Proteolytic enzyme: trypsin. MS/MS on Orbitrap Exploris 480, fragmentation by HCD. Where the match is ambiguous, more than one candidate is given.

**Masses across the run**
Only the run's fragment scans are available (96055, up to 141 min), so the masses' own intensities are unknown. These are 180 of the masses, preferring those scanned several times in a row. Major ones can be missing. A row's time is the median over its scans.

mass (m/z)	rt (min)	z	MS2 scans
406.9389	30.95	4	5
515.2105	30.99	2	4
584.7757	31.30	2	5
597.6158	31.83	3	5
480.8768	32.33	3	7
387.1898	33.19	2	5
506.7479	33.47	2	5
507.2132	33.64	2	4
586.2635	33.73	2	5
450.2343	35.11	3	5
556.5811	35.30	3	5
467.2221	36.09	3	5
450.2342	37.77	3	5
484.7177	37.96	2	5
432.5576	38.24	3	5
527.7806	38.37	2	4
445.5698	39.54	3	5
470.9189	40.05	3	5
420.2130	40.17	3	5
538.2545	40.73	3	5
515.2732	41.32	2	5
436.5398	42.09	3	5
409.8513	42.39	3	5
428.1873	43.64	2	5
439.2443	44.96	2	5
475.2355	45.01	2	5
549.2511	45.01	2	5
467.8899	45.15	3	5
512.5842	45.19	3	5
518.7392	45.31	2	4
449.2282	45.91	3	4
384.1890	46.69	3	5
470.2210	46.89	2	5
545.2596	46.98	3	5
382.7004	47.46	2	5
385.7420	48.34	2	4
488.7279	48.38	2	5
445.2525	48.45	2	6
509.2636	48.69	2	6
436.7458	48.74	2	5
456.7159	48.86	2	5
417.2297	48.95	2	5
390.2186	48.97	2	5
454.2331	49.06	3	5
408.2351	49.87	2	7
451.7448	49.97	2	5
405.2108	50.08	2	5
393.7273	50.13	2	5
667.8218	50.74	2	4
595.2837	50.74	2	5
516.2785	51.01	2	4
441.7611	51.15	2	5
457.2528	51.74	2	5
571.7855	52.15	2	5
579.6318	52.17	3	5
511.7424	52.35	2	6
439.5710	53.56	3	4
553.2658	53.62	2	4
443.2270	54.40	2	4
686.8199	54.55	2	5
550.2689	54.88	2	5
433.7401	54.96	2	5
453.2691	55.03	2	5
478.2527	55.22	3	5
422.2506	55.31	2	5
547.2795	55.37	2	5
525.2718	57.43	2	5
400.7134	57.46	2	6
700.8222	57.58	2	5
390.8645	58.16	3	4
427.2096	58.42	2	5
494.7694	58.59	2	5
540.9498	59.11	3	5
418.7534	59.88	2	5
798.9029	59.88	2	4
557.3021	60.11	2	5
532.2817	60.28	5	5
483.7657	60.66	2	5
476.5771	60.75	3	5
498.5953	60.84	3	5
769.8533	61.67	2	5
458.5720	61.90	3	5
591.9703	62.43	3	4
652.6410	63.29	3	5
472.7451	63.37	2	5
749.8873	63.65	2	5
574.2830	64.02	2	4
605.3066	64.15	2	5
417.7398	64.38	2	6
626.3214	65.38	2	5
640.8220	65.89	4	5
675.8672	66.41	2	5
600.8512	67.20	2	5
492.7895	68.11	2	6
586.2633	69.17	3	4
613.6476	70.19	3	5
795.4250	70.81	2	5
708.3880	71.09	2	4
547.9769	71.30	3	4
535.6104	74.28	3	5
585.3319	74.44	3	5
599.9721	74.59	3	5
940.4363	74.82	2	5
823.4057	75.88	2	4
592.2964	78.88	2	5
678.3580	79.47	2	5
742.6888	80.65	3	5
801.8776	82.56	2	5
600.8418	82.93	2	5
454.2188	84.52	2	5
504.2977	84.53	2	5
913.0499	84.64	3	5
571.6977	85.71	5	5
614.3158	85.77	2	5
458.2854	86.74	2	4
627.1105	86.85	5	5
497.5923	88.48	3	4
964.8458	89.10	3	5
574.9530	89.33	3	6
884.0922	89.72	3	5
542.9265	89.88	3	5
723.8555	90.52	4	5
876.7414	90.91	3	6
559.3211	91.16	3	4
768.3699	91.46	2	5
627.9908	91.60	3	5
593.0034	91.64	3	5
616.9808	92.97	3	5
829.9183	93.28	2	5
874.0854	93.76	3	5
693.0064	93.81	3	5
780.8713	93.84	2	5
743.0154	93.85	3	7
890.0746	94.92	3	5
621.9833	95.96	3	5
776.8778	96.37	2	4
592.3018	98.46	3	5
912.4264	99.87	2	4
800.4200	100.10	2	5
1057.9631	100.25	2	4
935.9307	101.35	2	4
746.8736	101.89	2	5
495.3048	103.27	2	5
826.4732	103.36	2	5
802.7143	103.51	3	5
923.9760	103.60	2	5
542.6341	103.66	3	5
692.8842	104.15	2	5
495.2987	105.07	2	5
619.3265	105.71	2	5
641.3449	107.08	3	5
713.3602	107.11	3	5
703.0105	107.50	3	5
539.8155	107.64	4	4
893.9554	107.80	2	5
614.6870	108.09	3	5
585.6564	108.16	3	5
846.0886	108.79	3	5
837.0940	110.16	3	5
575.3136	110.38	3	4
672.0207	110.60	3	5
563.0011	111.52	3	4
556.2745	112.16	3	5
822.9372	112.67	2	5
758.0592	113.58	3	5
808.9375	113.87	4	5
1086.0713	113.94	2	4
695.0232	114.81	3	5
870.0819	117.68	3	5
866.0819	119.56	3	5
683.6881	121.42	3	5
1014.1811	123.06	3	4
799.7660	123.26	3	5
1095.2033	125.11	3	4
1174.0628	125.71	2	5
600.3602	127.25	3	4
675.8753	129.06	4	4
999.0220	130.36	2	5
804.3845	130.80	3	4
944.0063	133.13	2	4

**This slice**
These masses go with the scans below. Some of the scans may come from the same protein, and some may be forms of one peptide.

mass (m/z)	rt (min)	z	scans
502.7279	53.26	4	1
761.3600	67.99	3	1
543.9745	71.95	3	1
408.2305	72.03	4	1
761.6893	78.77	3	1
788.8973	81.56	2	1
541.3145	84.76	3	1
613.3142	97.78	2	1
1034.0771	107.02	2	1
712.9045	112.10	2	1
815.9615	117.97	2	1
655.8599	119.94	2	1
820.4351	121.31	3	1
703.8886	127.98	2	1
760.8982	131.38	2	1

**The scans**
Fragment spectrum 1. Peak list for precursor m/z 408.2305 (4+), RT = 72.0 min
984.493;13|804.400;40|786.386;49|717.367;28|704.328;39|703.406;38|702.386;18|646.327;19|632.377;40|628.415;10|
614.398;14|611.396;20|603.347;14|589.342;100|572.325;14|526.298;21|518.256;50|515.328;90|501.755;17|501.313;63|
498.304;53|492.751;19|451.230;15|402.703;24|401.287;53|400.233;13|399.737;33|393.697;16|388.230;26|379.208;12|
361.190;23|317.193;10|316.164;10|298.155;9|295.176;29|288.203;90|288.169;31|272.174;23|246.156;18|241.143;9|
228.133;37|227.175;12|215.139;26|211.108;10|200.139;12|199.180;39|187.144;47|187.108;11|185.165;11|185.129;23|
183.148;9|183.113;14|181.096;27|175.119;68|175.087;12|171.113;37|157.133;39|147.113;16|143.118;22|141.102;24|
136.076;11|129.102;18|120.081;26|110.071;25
Proposed peptide: TIHHDLSPTLNLIR
Match probability: 0.99
From: Deoxyuridine 5'-triphosphate nucleotidohydrolase (dut, Q1MMG6, Rhizobium johnstonii)
What each peak is:
175.119  y1
288.203  y2
401.287  y3
515.328  y4
628.415  y5
215.139  b2
717.367  b6
804.400  b7
402.703  b7++
451.230  b8++
501.755  b9++
498.304  y4-NH3
786.386  b7-H2O
393.697  b7-H2O++
984.493  b9-H2O
492.751  b9-H2O++
187.144  a2
110.071  imm H

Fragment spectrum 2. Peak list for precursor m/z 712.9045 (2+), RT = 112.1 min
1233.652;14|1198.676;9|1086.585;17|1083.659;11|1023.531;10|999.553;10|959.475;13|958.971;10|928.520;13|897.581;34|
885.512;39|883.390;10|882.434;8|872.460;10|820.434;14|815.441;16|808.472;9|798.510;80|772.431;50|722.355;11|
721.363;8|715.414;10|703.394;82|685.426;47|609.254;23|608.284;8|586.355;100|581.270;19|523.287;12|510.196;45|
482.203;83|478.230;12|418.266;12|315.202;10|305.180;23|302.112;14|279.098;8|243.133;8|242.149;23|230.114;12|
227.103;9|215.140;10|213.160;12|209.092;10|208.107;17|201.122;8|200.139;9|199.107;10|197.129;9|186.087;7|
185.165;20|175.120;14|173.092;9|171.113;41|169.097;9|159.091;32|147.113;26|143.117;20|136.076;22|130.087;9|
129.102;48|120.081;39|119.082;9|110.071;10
Proposed peptide: QPDWVIVPALGTK at M+1
Match probability: 0.99
From: AraC-family transcriptional regulator (pRL80015, Q1M9J1, Rhizobium johnstonii)
What each peak is:
147.113  y1
305.180  y3
418.266  y4
586.355  y6
685.426  y7
798.510  y8
897.581  y9
1083.659  y10
1198.676  y11
129.102  y1-H2O
130.087  y1-NH3
208.107  b2-H2O
209.092  b2-NH3
510.196  b4-NH3
608.284  b5-H2O
721.363  b6-H2O
722.355  b6-NH3
820.434  b7-H2O
703.394  precursor-H2O++
143.117  internal LG-CO
169.097  internal PA
171.113  internal LG
185.165  internal VI-CO
197.129  internal VP
213.160  internal VI
242.149  internal ALG
302.112  internal DW
159.091  imm W

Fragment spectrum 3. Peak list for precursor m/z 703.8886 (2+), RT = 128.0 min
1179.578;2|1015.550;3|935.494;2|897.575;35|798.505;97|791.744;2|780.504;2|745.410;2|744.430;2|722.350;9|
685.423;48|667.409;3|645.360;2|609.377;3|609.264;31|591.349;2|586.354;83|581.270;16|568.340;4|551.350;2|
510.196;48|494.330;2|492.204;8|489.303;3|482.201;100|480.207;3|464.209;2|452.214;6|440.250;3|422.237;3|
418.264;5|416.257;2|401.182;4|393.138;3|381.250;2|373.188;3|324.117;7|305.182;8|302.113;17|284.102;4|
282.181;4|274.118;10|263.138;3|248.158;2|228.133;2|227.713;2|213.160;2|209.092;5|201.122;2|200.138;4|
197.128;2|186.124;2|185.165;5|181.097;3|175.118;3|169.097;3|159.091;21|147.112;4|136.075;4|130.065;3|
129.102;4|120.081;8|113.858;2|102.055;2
Proposed peptide: (pyro)-QPDWVIVPALGTK
Match probability: 0.99
From: AraC-family transcriptional regulator (pRL80015, Q1M9J1, Rhizobium johnstonii)
What each peak is:
147.112  y1
248.158  y2
305.182  y3
418.264  y4
489.303  y5
586.354  y6
685.423  y7
798.505  y8
897.575  y9
209.092  b2
324.117  b3
510.196  b4
609.264  b5
722.350  b6
129.102  y1-H2O
568.340  y6-H2O
667.409  y7-H2O
780.504  y8-H2O
181.097  a2
482.201  a4
581.270  a5
169.097  internal PA
185.165  internal VI-CO
197.128  internal VP
213.160  internal VI
274.118  internal DW-CO
282.181  internal PAL
302.113  internal DW
381.250  internal IVPA
401.182  internal DWV
440.250  internal PALGT
159.091  imm W

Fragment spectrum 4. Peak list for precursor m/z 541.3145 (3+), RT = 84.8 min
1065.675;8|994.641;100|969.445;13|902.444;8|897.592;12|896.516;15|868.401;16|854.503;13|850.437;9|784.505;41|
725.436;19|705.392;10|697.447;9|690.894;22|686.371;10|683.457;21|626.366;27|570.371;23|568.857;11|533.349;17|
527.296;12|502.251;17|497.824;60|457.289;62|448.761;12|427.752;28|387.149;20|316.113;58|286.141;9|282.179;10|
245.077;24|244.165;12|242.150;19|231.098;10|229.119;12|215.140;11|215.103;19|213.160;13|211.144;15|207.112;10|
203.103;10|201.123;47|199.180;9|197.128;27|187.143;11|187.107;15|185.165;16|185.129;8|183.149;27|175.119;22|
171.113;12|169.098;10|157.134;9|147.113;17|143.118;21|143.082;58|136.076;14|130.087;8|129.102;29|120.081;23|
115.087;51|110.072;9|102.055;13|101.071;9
Proposed peptide: AAVDEAAPLTLLPGKR
Match probability: 0.99
From: Deoxyuridine 5'-triphosphate nucleotidohydrolase (dut, Q1MMG6, Rhizobium johnstonii)
What each peak is:
175.119  y1
457.289  y4
570.371  y5
683.457  y6
784.505  y7
897.592  y8
994.641  y9
497.824  y9++
1065.675  y10
568.857  y11++
690.894  y13++
143.082  b2
242.150  b3
115.087  a2
143.118  internal AV-CO
169.098  internal AP
171.113  internal AV
183.149  internal PL-CO
187.107  internal VD-CO
187.143  internal LT-CO
197.128  internal LT-H2O
211.144  internal PL
215.103  internal VD
215.140  internal LT
245.077  internal DE
282.179  internal APL
286.141  internal AVD
316.113  internal DEA
387.149  internal DEAA
102.055  imm E
Likely also present: RLAGEVVPIAIPEEK [z=3] - y1 147.113, y4 502.251, b5 527.296, b6 626.366, y6 686.371, b7 725.436

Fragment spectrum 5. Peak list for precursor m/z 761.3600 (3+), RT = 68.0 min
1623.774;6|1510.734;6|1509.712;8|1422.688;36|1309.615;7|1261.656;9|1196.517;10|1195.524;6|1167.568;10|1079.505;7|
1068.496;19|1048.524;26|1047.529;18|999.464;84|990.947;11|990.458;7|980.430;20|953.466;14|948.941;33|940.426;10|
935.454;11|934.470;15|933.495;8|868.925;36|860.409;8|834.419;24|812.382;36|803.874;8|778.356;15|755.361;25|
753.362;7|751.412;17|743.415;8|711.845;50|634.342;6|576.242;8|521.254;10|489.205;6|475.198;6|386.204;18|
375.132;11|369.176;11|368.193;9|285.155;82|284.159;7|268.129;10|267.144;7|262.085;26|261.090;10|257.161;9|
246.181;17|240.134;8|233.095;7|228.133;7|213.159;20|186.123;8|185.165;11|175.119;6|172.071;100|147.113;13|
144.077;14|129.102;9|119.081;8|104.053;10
Proposed peptide: NGITC(cam)LNSPGTVDSDYRGEVK
Match probability: 0.99
From: Deoxyuridine 5'-triphosphate nucleotidohydrolase (dut, Q1MMG6, Rhizobium johnstonii)
What each peak is:
147.113  y1
246.181  y2
751.412  y6
953.466  y8
1068.496  y9
1167.568  y10
1422.688  y13
711.845  y13++
1509.712  y14
755.361  y14++
1623.774  y15
812.382  y15++
868.925  y16++
948.941  y17++
999.464  y18++
172.071  b2
285.155  b3
386.204  b4
129.102  y1-H2O
935.454  y8-H2O
803.874  y15-NH3++
990.458  y18-H2O++
990.947  y18-NH3++
267.144  b3-H2O
268.129  b3-NH3
368.193  b4-H2O
369.176  b4-NH3
940.426  b9-NH3
144.077  a2
257.161  a3
228.133  internal LN
262.085  internal TC(cam)
475.198  internal C(cam)LNS
Likely also present: MENVNVAEIGSTEK [z=2] - b2 261.090, b3 375.132, y5 521.254, y6 634.342, y8 834.419, y10 1047.529

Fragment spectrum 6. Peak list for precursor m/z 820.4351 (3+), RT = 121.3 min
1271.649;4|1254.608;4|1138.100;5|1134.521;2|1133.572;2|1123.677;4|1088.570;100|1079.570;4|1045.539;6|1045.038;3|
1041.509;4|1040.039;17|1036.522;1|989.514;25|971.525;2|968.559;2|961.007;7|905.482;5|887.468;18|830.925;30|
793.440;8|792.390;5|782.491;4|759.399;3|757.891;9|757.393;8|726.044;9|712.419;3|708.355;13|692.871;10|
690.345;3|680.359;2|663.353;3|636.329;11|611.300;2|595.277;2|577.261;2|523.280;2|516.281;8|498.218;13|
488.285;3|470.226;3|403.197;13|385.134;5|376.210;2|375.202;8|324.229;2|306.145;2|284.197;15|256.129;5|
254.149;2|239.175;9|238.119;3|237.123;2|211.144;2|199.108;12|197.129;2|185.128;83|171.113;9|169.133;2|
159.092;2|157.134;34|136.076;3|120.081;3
Proposed peptide: ALVPTGFIFEIPEGFEGQVRPR
Match probability: 0.90
From: Deoxyuridine 5'-triphosphate nucleotidohydrolase (dut, Q1MMG6, Rhizobium johnstonii)
What each peak is:
712.419  y6
523.280  y9++
1271.649  y11
636.329  y11++
692.871  y12++
757.393  y13++
830.925  y14++
887.468  y15++
961.007  y16++
989.514  y17++
1040.039  y18++
1088.570  y19++
726.044  y19+++
1138.100  y20++
185.128  b2
284.197  b3
157.134  a2
169.133  internal VP-CO
171.113  internal PT-CO
197.129  internal VP
199.108  internal PT
211.144  internal IP
238.119  internal PTG-H2O
256.129  internal PTG
306.145  internal TGF
403.197  internal PTGF
516.281  internal PTGFI
663.353  internal PTGFIF
120.081  imm F
757.891  y13++ isotope

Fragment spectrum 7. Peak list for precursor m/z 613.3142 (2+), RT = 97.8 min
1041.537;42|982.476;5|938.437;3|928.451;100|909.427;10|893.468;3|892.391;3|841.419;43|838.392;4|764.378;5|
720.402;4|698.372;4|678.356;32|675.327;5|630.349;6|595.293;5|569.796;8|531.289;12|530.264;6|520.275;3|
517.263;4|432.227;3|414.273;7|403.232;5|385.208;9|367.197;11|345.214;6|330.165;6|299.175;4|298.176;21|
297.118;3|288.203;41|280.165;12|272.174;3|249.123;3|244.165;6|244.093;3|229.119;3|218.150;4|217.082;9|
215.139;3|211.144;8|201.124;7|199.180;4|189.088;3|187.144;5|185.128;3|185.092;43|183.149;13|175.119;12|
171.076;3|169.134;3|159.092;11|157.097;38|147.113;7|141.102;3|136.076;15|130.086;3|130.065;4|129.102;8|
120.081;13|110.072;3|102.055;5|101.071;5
Proposed peptide: SPLSYFQDLR
Match probability: 0.99
From: AraC-family transcriptional regulator (pRL80015, Q1M9J1, Rhizobium johnstonii)
What each peak is:
175.119  y1
288.203  y2
403.232  y3
531.289  y4
678.356  y5
841.419  y6
928.451  y7
1041.537  y8
569.796  y9++
185.092  b2
298.176  b3
385.208  b4
280.165  b3-H2O
367.197  b4-H2O
530.264  b5-H2O
157.097  a2
183.149  internal PL-CO
201.124  internal LS
211.144  internal PL
229.119  internal DL
244.093  internal QD
101.071  imm Q
120.081  imm F
136.076  imm Y
Likely also present: NSTEAINTVAYGWGMPK [z=3] - y1 147.113, y2 244.165, y4 432.227, y6 675.327, y7 838.392, y8 909.427

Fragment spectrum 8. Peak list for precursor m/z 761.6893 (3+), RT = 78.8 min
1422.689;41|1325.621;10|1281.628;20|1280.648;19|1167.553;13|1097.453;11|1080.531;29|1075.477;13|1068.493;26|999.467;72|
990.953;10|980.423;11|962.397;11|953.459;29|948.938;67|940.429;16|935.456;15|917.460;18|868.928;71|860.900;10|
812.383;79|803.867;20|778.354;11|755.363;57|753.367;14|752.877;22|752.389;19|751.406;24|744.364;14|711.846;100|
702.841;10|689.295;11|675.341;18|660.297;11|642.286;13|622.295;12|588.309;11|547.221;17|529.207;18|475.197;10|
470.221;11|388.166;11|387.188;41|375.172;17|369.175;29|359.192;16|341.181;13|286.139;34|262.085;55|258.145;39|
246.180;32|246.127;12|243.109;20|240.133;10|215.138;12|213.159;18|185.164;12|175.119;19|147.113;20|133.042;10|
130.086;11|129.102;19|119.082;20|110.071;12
Compared with scan 5, the neutral mass is about 0.99 Da heavier. The peaks in common include scan 5's y10, y13, y13++, y14++, y15++, y16++, y17++ and y18++. Shifted by that mass: that scan's b3 to 286.139, b4 to 387.188.
Proposed peptide: N(deam)GITC(cam)LNSPGTVDSDYRGEVK
Match probability: 0.98
From: Deoxyuridine 5'-triphosphate nucleotidohydrolase (dut, Q1MMG6, Rhizobium johnstonii)
What each peak is:
147.113  y1
246.180  y2
751.406  y6
953.459  y8
1068.493  y9
1167.553  y10
1325.621  y12
1422.689  y13
711.846  y13++
755.363  y14++
812.383  y15++
868.928  y16++
948.938  y17++
999.467  y18++
286.139  b3
387.188  b4
547.221  b5
660.297  b6
129.102  y1-H2O
130.086  y1-NH3
935.456  y8-H2O
702.841  y13-H2O++
803.867  y15-NH3++
990.953  y18-NH3++
369.175  b4-H2O
529.207  b5-H2O
642.286  b6-H2O
940.429  b9-H2O
258.145  a3
359.192  a4
215.138  internal IT
262.085  internal TC(cam)
388.166  internal C(cam)LN
470.221  internal PGTVD
475.197  internal C(cam)LNS
133.042  imm C(cam)

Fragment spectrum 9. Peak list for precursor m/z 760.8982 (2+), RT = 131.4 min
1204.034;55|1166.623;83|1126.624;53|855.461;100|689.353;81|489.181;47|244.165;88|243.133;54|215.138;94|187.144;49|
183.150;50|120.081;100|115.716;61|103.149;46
Proposed peptide: no reliable match

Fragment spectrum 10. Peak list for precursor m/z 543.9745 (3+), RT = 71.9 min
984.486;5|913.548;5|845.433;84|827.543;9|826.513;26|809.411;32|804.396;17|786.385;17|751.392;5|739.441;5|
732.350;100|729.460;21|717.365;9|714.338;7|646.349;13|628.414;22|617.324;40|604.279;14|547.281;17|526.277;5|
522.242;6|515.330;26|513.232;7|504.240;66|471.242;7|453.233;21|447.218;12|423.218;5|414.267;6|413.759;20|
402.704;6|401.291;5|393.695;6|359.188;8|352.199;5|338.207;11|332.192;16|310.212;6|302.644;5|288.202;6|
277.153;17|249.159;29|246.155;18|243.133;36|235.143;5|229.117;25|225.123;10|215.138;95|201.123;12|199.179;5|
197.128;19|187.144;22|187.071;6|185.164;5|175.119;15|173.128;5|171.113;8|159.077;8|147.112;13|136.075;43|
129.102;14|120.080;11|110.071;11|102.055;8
Same neutral mass as scan 1, at another charge and at about the same time. Recurring here: that scan's b6, b7, b7++, y1, y2, y3, y4 and y5.
Proposed peptide: TIHHDLSPTLNLIR
Match probability: 0.99
From: Deoxyuridine 5'-triphosphate nucleotidohydrolase (dut, Q1MMG6, Rhizobium johnstonii)
What each peak is:
175.119  y1
288.202  y2
401.291  y3
515.330  y4
628.414  y5
729.460  y6
826.513  y7
413.759  y7++
913.548  y8
215.138  b2
352.199  b3
604.279  b5
302.644  b5++
717.365  b6
359.188  b6++
804.396  b7
402.704  b7++
197.128  b2-H2O
471.242  b4-H2O
786.385  b7-H2O
393.695  b7-H2O++
984.486  b9-H2O
187.144  a2
110.071  imm H

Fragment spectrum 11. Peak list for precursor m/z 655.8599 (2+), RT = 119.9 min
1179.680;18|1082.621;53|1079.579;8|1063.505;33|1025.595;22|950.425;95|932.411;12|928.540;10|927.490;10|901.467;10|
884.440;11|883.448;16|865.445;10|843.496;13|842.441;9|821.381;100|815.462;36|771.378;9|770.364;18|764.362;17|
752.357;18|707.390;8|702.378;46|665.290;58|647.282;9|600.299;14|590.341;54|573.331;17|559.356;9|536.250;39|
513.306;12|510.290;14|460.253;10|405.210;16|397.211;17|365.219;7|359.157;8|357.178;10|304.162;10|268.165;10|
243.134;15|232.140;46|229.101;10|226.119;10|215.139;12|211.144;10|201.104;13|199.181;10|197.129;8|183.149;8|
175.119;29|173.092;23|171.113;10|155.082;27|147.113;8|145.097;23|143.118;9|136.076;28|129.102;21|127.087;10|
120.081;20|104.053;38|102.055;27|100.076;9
Proposed peptide: MPGPLLELLDGR
Match probability: 0.99
From: AraC-family transcriptional regulator (pRL80015, Q1M9J1, Rhizobium johnstonii)
What each peak is:
175.119  y1
232.140  y2
460.253  y4
573.331  y5
702.378  y6
815.462  y7
928.540  y8
1025.595  y9
513.306  y9++
1082.621  y10
1179.680  y11
590.341  y11++
229.101  b2
1079.579  b10
201.104  a2
268.165  internal GPL
365.219  internal PGPL
102.055  imm E
104.053  imm M
Likely also present: ATADAGLSTLIEGVEMTER [z=3] - b2 173.092, y2 304.162, b4 359.157, y3 405.210, y4 536.250, b7 600.299, y5 665.290, y6 764.362, y7 821.381, b10 901.467, y8 950.425, y9 1063.505

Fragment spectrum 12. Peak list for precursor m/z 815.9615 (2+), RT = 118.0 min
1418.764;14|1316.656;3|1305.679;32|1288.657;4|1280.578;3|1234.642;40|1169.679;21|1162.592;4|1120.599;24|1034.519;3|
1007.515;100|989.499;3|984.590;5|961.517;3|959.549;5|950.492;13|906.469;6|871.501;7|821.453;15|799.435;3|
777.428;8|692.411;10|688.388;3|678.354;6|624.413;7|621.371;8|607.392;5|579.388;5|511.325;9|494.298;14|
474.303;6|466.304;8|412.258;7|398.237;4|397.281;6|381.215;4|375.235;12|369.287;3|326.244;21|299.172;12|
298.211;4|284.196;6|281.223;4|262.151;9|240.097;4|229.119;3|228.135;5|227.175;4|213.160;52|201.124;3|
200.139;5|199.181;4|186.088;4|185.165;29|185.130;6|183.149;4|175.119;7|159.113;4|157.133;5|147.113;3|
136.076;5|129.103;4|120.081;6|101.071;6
Proposed peptide: VLLANLGEEAFVISR
Match probability: 0.99
From: Deoxyuridine 5'-triphosphate nucleotidohydrolase (dut, Q1MMG6, Rhizobium johnstonii)
What each peak is:
175.119  y1
262.151  y2
375.235  y3
474.303  y4
621.371  y5
692.411  y6
821.453  y7
950.492  y8
1007.515  y9
1120.599  y10
1234.642  y11
1305.679  y12
1418.764  y13
213.160  b2
326.244  b3
397.281  b4
511.325  b5
624.413  b6
989.499  y9-H2O
1288.657  y12-NH3
494.298  b5-NH3
185.165  a2
369.287  a4
157.133  internal LA-CO
185.130  internal LA
186.088  internal AN
199.181  internal LL-CO
200.139  internal NL-CO
201.124  internal IS
227.175  internal LL
228.135  internal NL
298.211  internal LLA
299.172  internal LAN
412.258  internal LLAN
120.081  imm F

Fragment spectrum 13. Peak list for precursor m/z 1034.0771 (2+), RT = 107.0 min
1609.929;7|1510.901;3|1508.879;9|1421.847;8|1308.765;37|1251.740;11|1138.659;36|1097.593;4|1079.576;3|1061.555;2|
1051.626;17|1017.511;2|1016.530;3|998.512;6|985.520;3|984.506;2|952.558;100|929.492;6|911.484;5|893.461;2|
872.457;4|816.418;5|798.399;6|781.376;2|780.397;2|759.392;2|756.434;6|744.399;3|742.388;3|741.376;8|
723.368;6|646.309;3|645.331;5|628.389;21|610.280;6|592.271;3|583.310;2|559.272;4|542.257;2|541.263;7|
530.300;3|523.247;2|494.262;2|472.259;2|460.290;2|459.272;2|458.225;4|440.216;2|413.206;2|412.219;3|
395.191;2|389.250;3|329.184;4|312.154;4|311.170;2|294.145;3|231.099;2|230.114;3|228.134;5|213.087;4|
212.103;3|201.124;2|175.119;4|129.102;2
Proposed peptide: ETVQTSLGLSVPVQPAATIR
Match probability: 0.99
From: AraC-family transcriptional regulator (pRL80015, Q1M9J1, Rhizobium johnstonii)
What each peak is:
175.119  y1
389.250  y3
460.290  y4
756.434  y7
952.558  y9
1051.626  y10
1138.659  y11
1251.740  y12
1308.765  y13
1421.847  y14
1508.879  y15
1609.929  y16
231.099  b2
458.225  b4
559.272  b5
646.309  b6
759.392  b7
816.418  b8
929.492  b9
1016.530  b10
213.087  b2-H2O
312.154  b3-H2O
440.216  b4-H2O
541.263  b5-H2O
741.376  b7-H2O
798.399  b8-H2O
911.484  b9-H2O
998.512  b10-H2O
1097.593  b11-H2O
201.124  internal TV
212.103  internal QT-H2O
228.134  internal VQ
230.114  internal QT
311.170  internal TVQ-H2O
329.184  internal TVQ

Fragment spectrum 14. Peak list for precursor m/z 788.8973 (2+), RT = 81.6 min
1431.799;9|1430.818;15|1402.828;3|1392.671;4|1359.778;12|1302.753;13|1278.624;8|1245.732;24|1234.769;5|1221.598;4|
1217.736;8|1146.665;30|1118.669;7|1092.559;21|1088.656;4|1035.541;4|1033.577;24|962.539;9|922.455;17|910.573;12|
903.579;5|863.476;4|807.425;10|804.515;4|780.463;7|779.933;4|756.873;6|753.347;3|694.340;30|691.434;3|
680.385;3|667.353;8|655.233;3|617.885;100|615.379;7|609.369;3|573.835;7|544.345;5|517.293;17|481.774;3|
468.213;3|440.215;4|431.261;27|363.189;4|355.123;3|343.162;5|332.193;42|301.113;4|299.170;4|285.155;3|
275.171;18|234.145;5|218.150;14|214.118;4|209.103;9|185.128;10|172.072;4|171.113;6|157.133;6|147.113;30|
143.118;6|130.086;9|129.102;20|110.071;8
Proposed peptide: LANGEGLDLPAYESK
Match probability: 0.99
From: Deoxyuridine 5'-triphosphate nucleotidohydrolase (dut, Q1MMG6, Rhizobium johnstonii)
What each peak is:
147.113  y1
234.145  y2
363.189  y3
694.340  y6
807.425  y7
922.455  y8
1035.541  y9
1092.559  y10
1221.598  y11
1278.624  y12
1392.671  y13
185.128  b2
299.170  b3
129.102  y1-H2O
130.086  y1-NH3
468.213  b5-NH3
753.347  b8-NH3
157.133  a2
301.113  internal NGE
Likely also present: GLGDPARPVVAIVGGAK [z=2] - b2 171.113, y2 218.150, y3 275.171, y4 332.193, b4 343.162, y5 431.261, b5 440.215, y6 544.345, y7 615.379, b7 667.353, b9 863.476, y10 910.573, b10 962.539, b11 1033.577, b12 1146.665, y13 1234.769, b13 1245.732, b14 1302.753, b15 1359.778, b16 1430.818

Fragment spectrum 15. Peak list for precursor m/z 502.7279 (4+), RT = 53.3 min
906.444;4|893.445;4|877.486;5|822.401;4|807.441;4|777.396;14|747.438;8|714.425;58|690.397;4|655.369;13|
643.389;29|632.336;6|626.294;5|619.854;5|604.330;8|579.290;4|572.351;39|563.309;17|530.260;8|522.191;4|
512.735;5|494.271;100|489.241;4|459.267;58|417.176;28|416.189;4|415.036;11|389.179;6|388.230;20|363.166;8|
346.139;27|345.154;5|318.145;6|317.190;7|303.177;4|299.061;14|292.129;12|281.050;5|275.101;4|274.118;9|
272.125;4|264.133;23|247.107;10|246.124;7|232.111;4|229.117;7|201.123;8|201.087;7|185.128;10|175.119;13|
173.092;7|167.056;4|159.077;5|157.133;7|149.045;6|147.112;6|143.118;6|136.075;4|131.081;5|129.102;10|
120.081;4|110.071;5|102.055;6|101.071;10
Proposed peptide: ESHDAADQLQTWHADGAR
Match probability: 0.60
From: AraC-family transcriptional regulator (pRL80015, Q1M9J1, Rhizobium johnstonii), if the peptide is right
What each peak is:
175.119  y1
303.177  y3
489.241  y5
626.294  y6
512.735  y9-NH3++
522.191  b5-H2O
102.055  a1
101.071  imm Q
110.071  imm H

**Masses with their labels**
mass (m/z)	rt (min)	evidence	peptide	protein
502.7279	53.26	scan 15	ESHDAADQLQTWHADGAR (uncertain)	AraC-family transcriptional regulator (Q1M9J1), if the peptide is right
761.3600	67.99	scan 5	NGITC(cam)LNSPGTVDSDYRGEVK	dut
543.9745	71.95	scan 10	TIHHDLSPTLNLIR	dut
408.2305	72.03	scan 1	TIHHDLSPTLNLIR	dut
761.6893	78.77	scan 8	N(deam)GITC(cam)LNSPGTVDSDYRGEVK	dut
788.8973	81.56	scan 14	LANGEGLDLPAYESK	dut
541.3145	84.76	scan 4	AAVDEAAPLTLLPGKR	dut
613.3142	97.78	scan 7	SPLSYFQDLR	AraC-family transcriptional regulator (Q1M9J1)
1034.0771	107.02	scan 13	ETVQTSLGLSVPVQPAATIR	AraC-family transcriptional regulator (Q1M9J1)
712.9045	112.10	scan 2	QPDWVIVPALGTK at M+1	AraC-family transcriptional regulator (Q1M9J1)
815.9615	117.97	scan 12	VLLANLGEEAFVISR	dut
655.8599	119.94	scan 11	MPGPLLELLDGR	AraC-family transcriptional regulator (Q1M9J1)
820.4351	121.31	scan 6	ALVPTGFIFEIPEGFEGQVRPR	dut
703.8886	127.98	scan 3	(pyro)-QPDWVIVPALGTK	AraC-family transcriptional regulator (Q1M9J1)
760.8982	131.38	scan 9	no label	-

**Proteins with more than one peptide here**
- Scans 1, 4, 5, 6, 8, 10, 12 and 14: 6 peptides of Deoxyuridine 5'-triphosphate nucleotidohydrolase (dut, Q1MMG6, Rhizobium johnstonii). These scans cover residues 2-30, 39-76 and 83-118 of its 156 residues.
- Scans 2, 3, 7, 11 and 13: 4 peptides of AraC-family transcriptional regulator (pRL80015, Q1M9J1, Rhizobium johnstonii). These scans cover residues 49-93 and 262-271 of its 322 residues. Scan 15 may belong here too.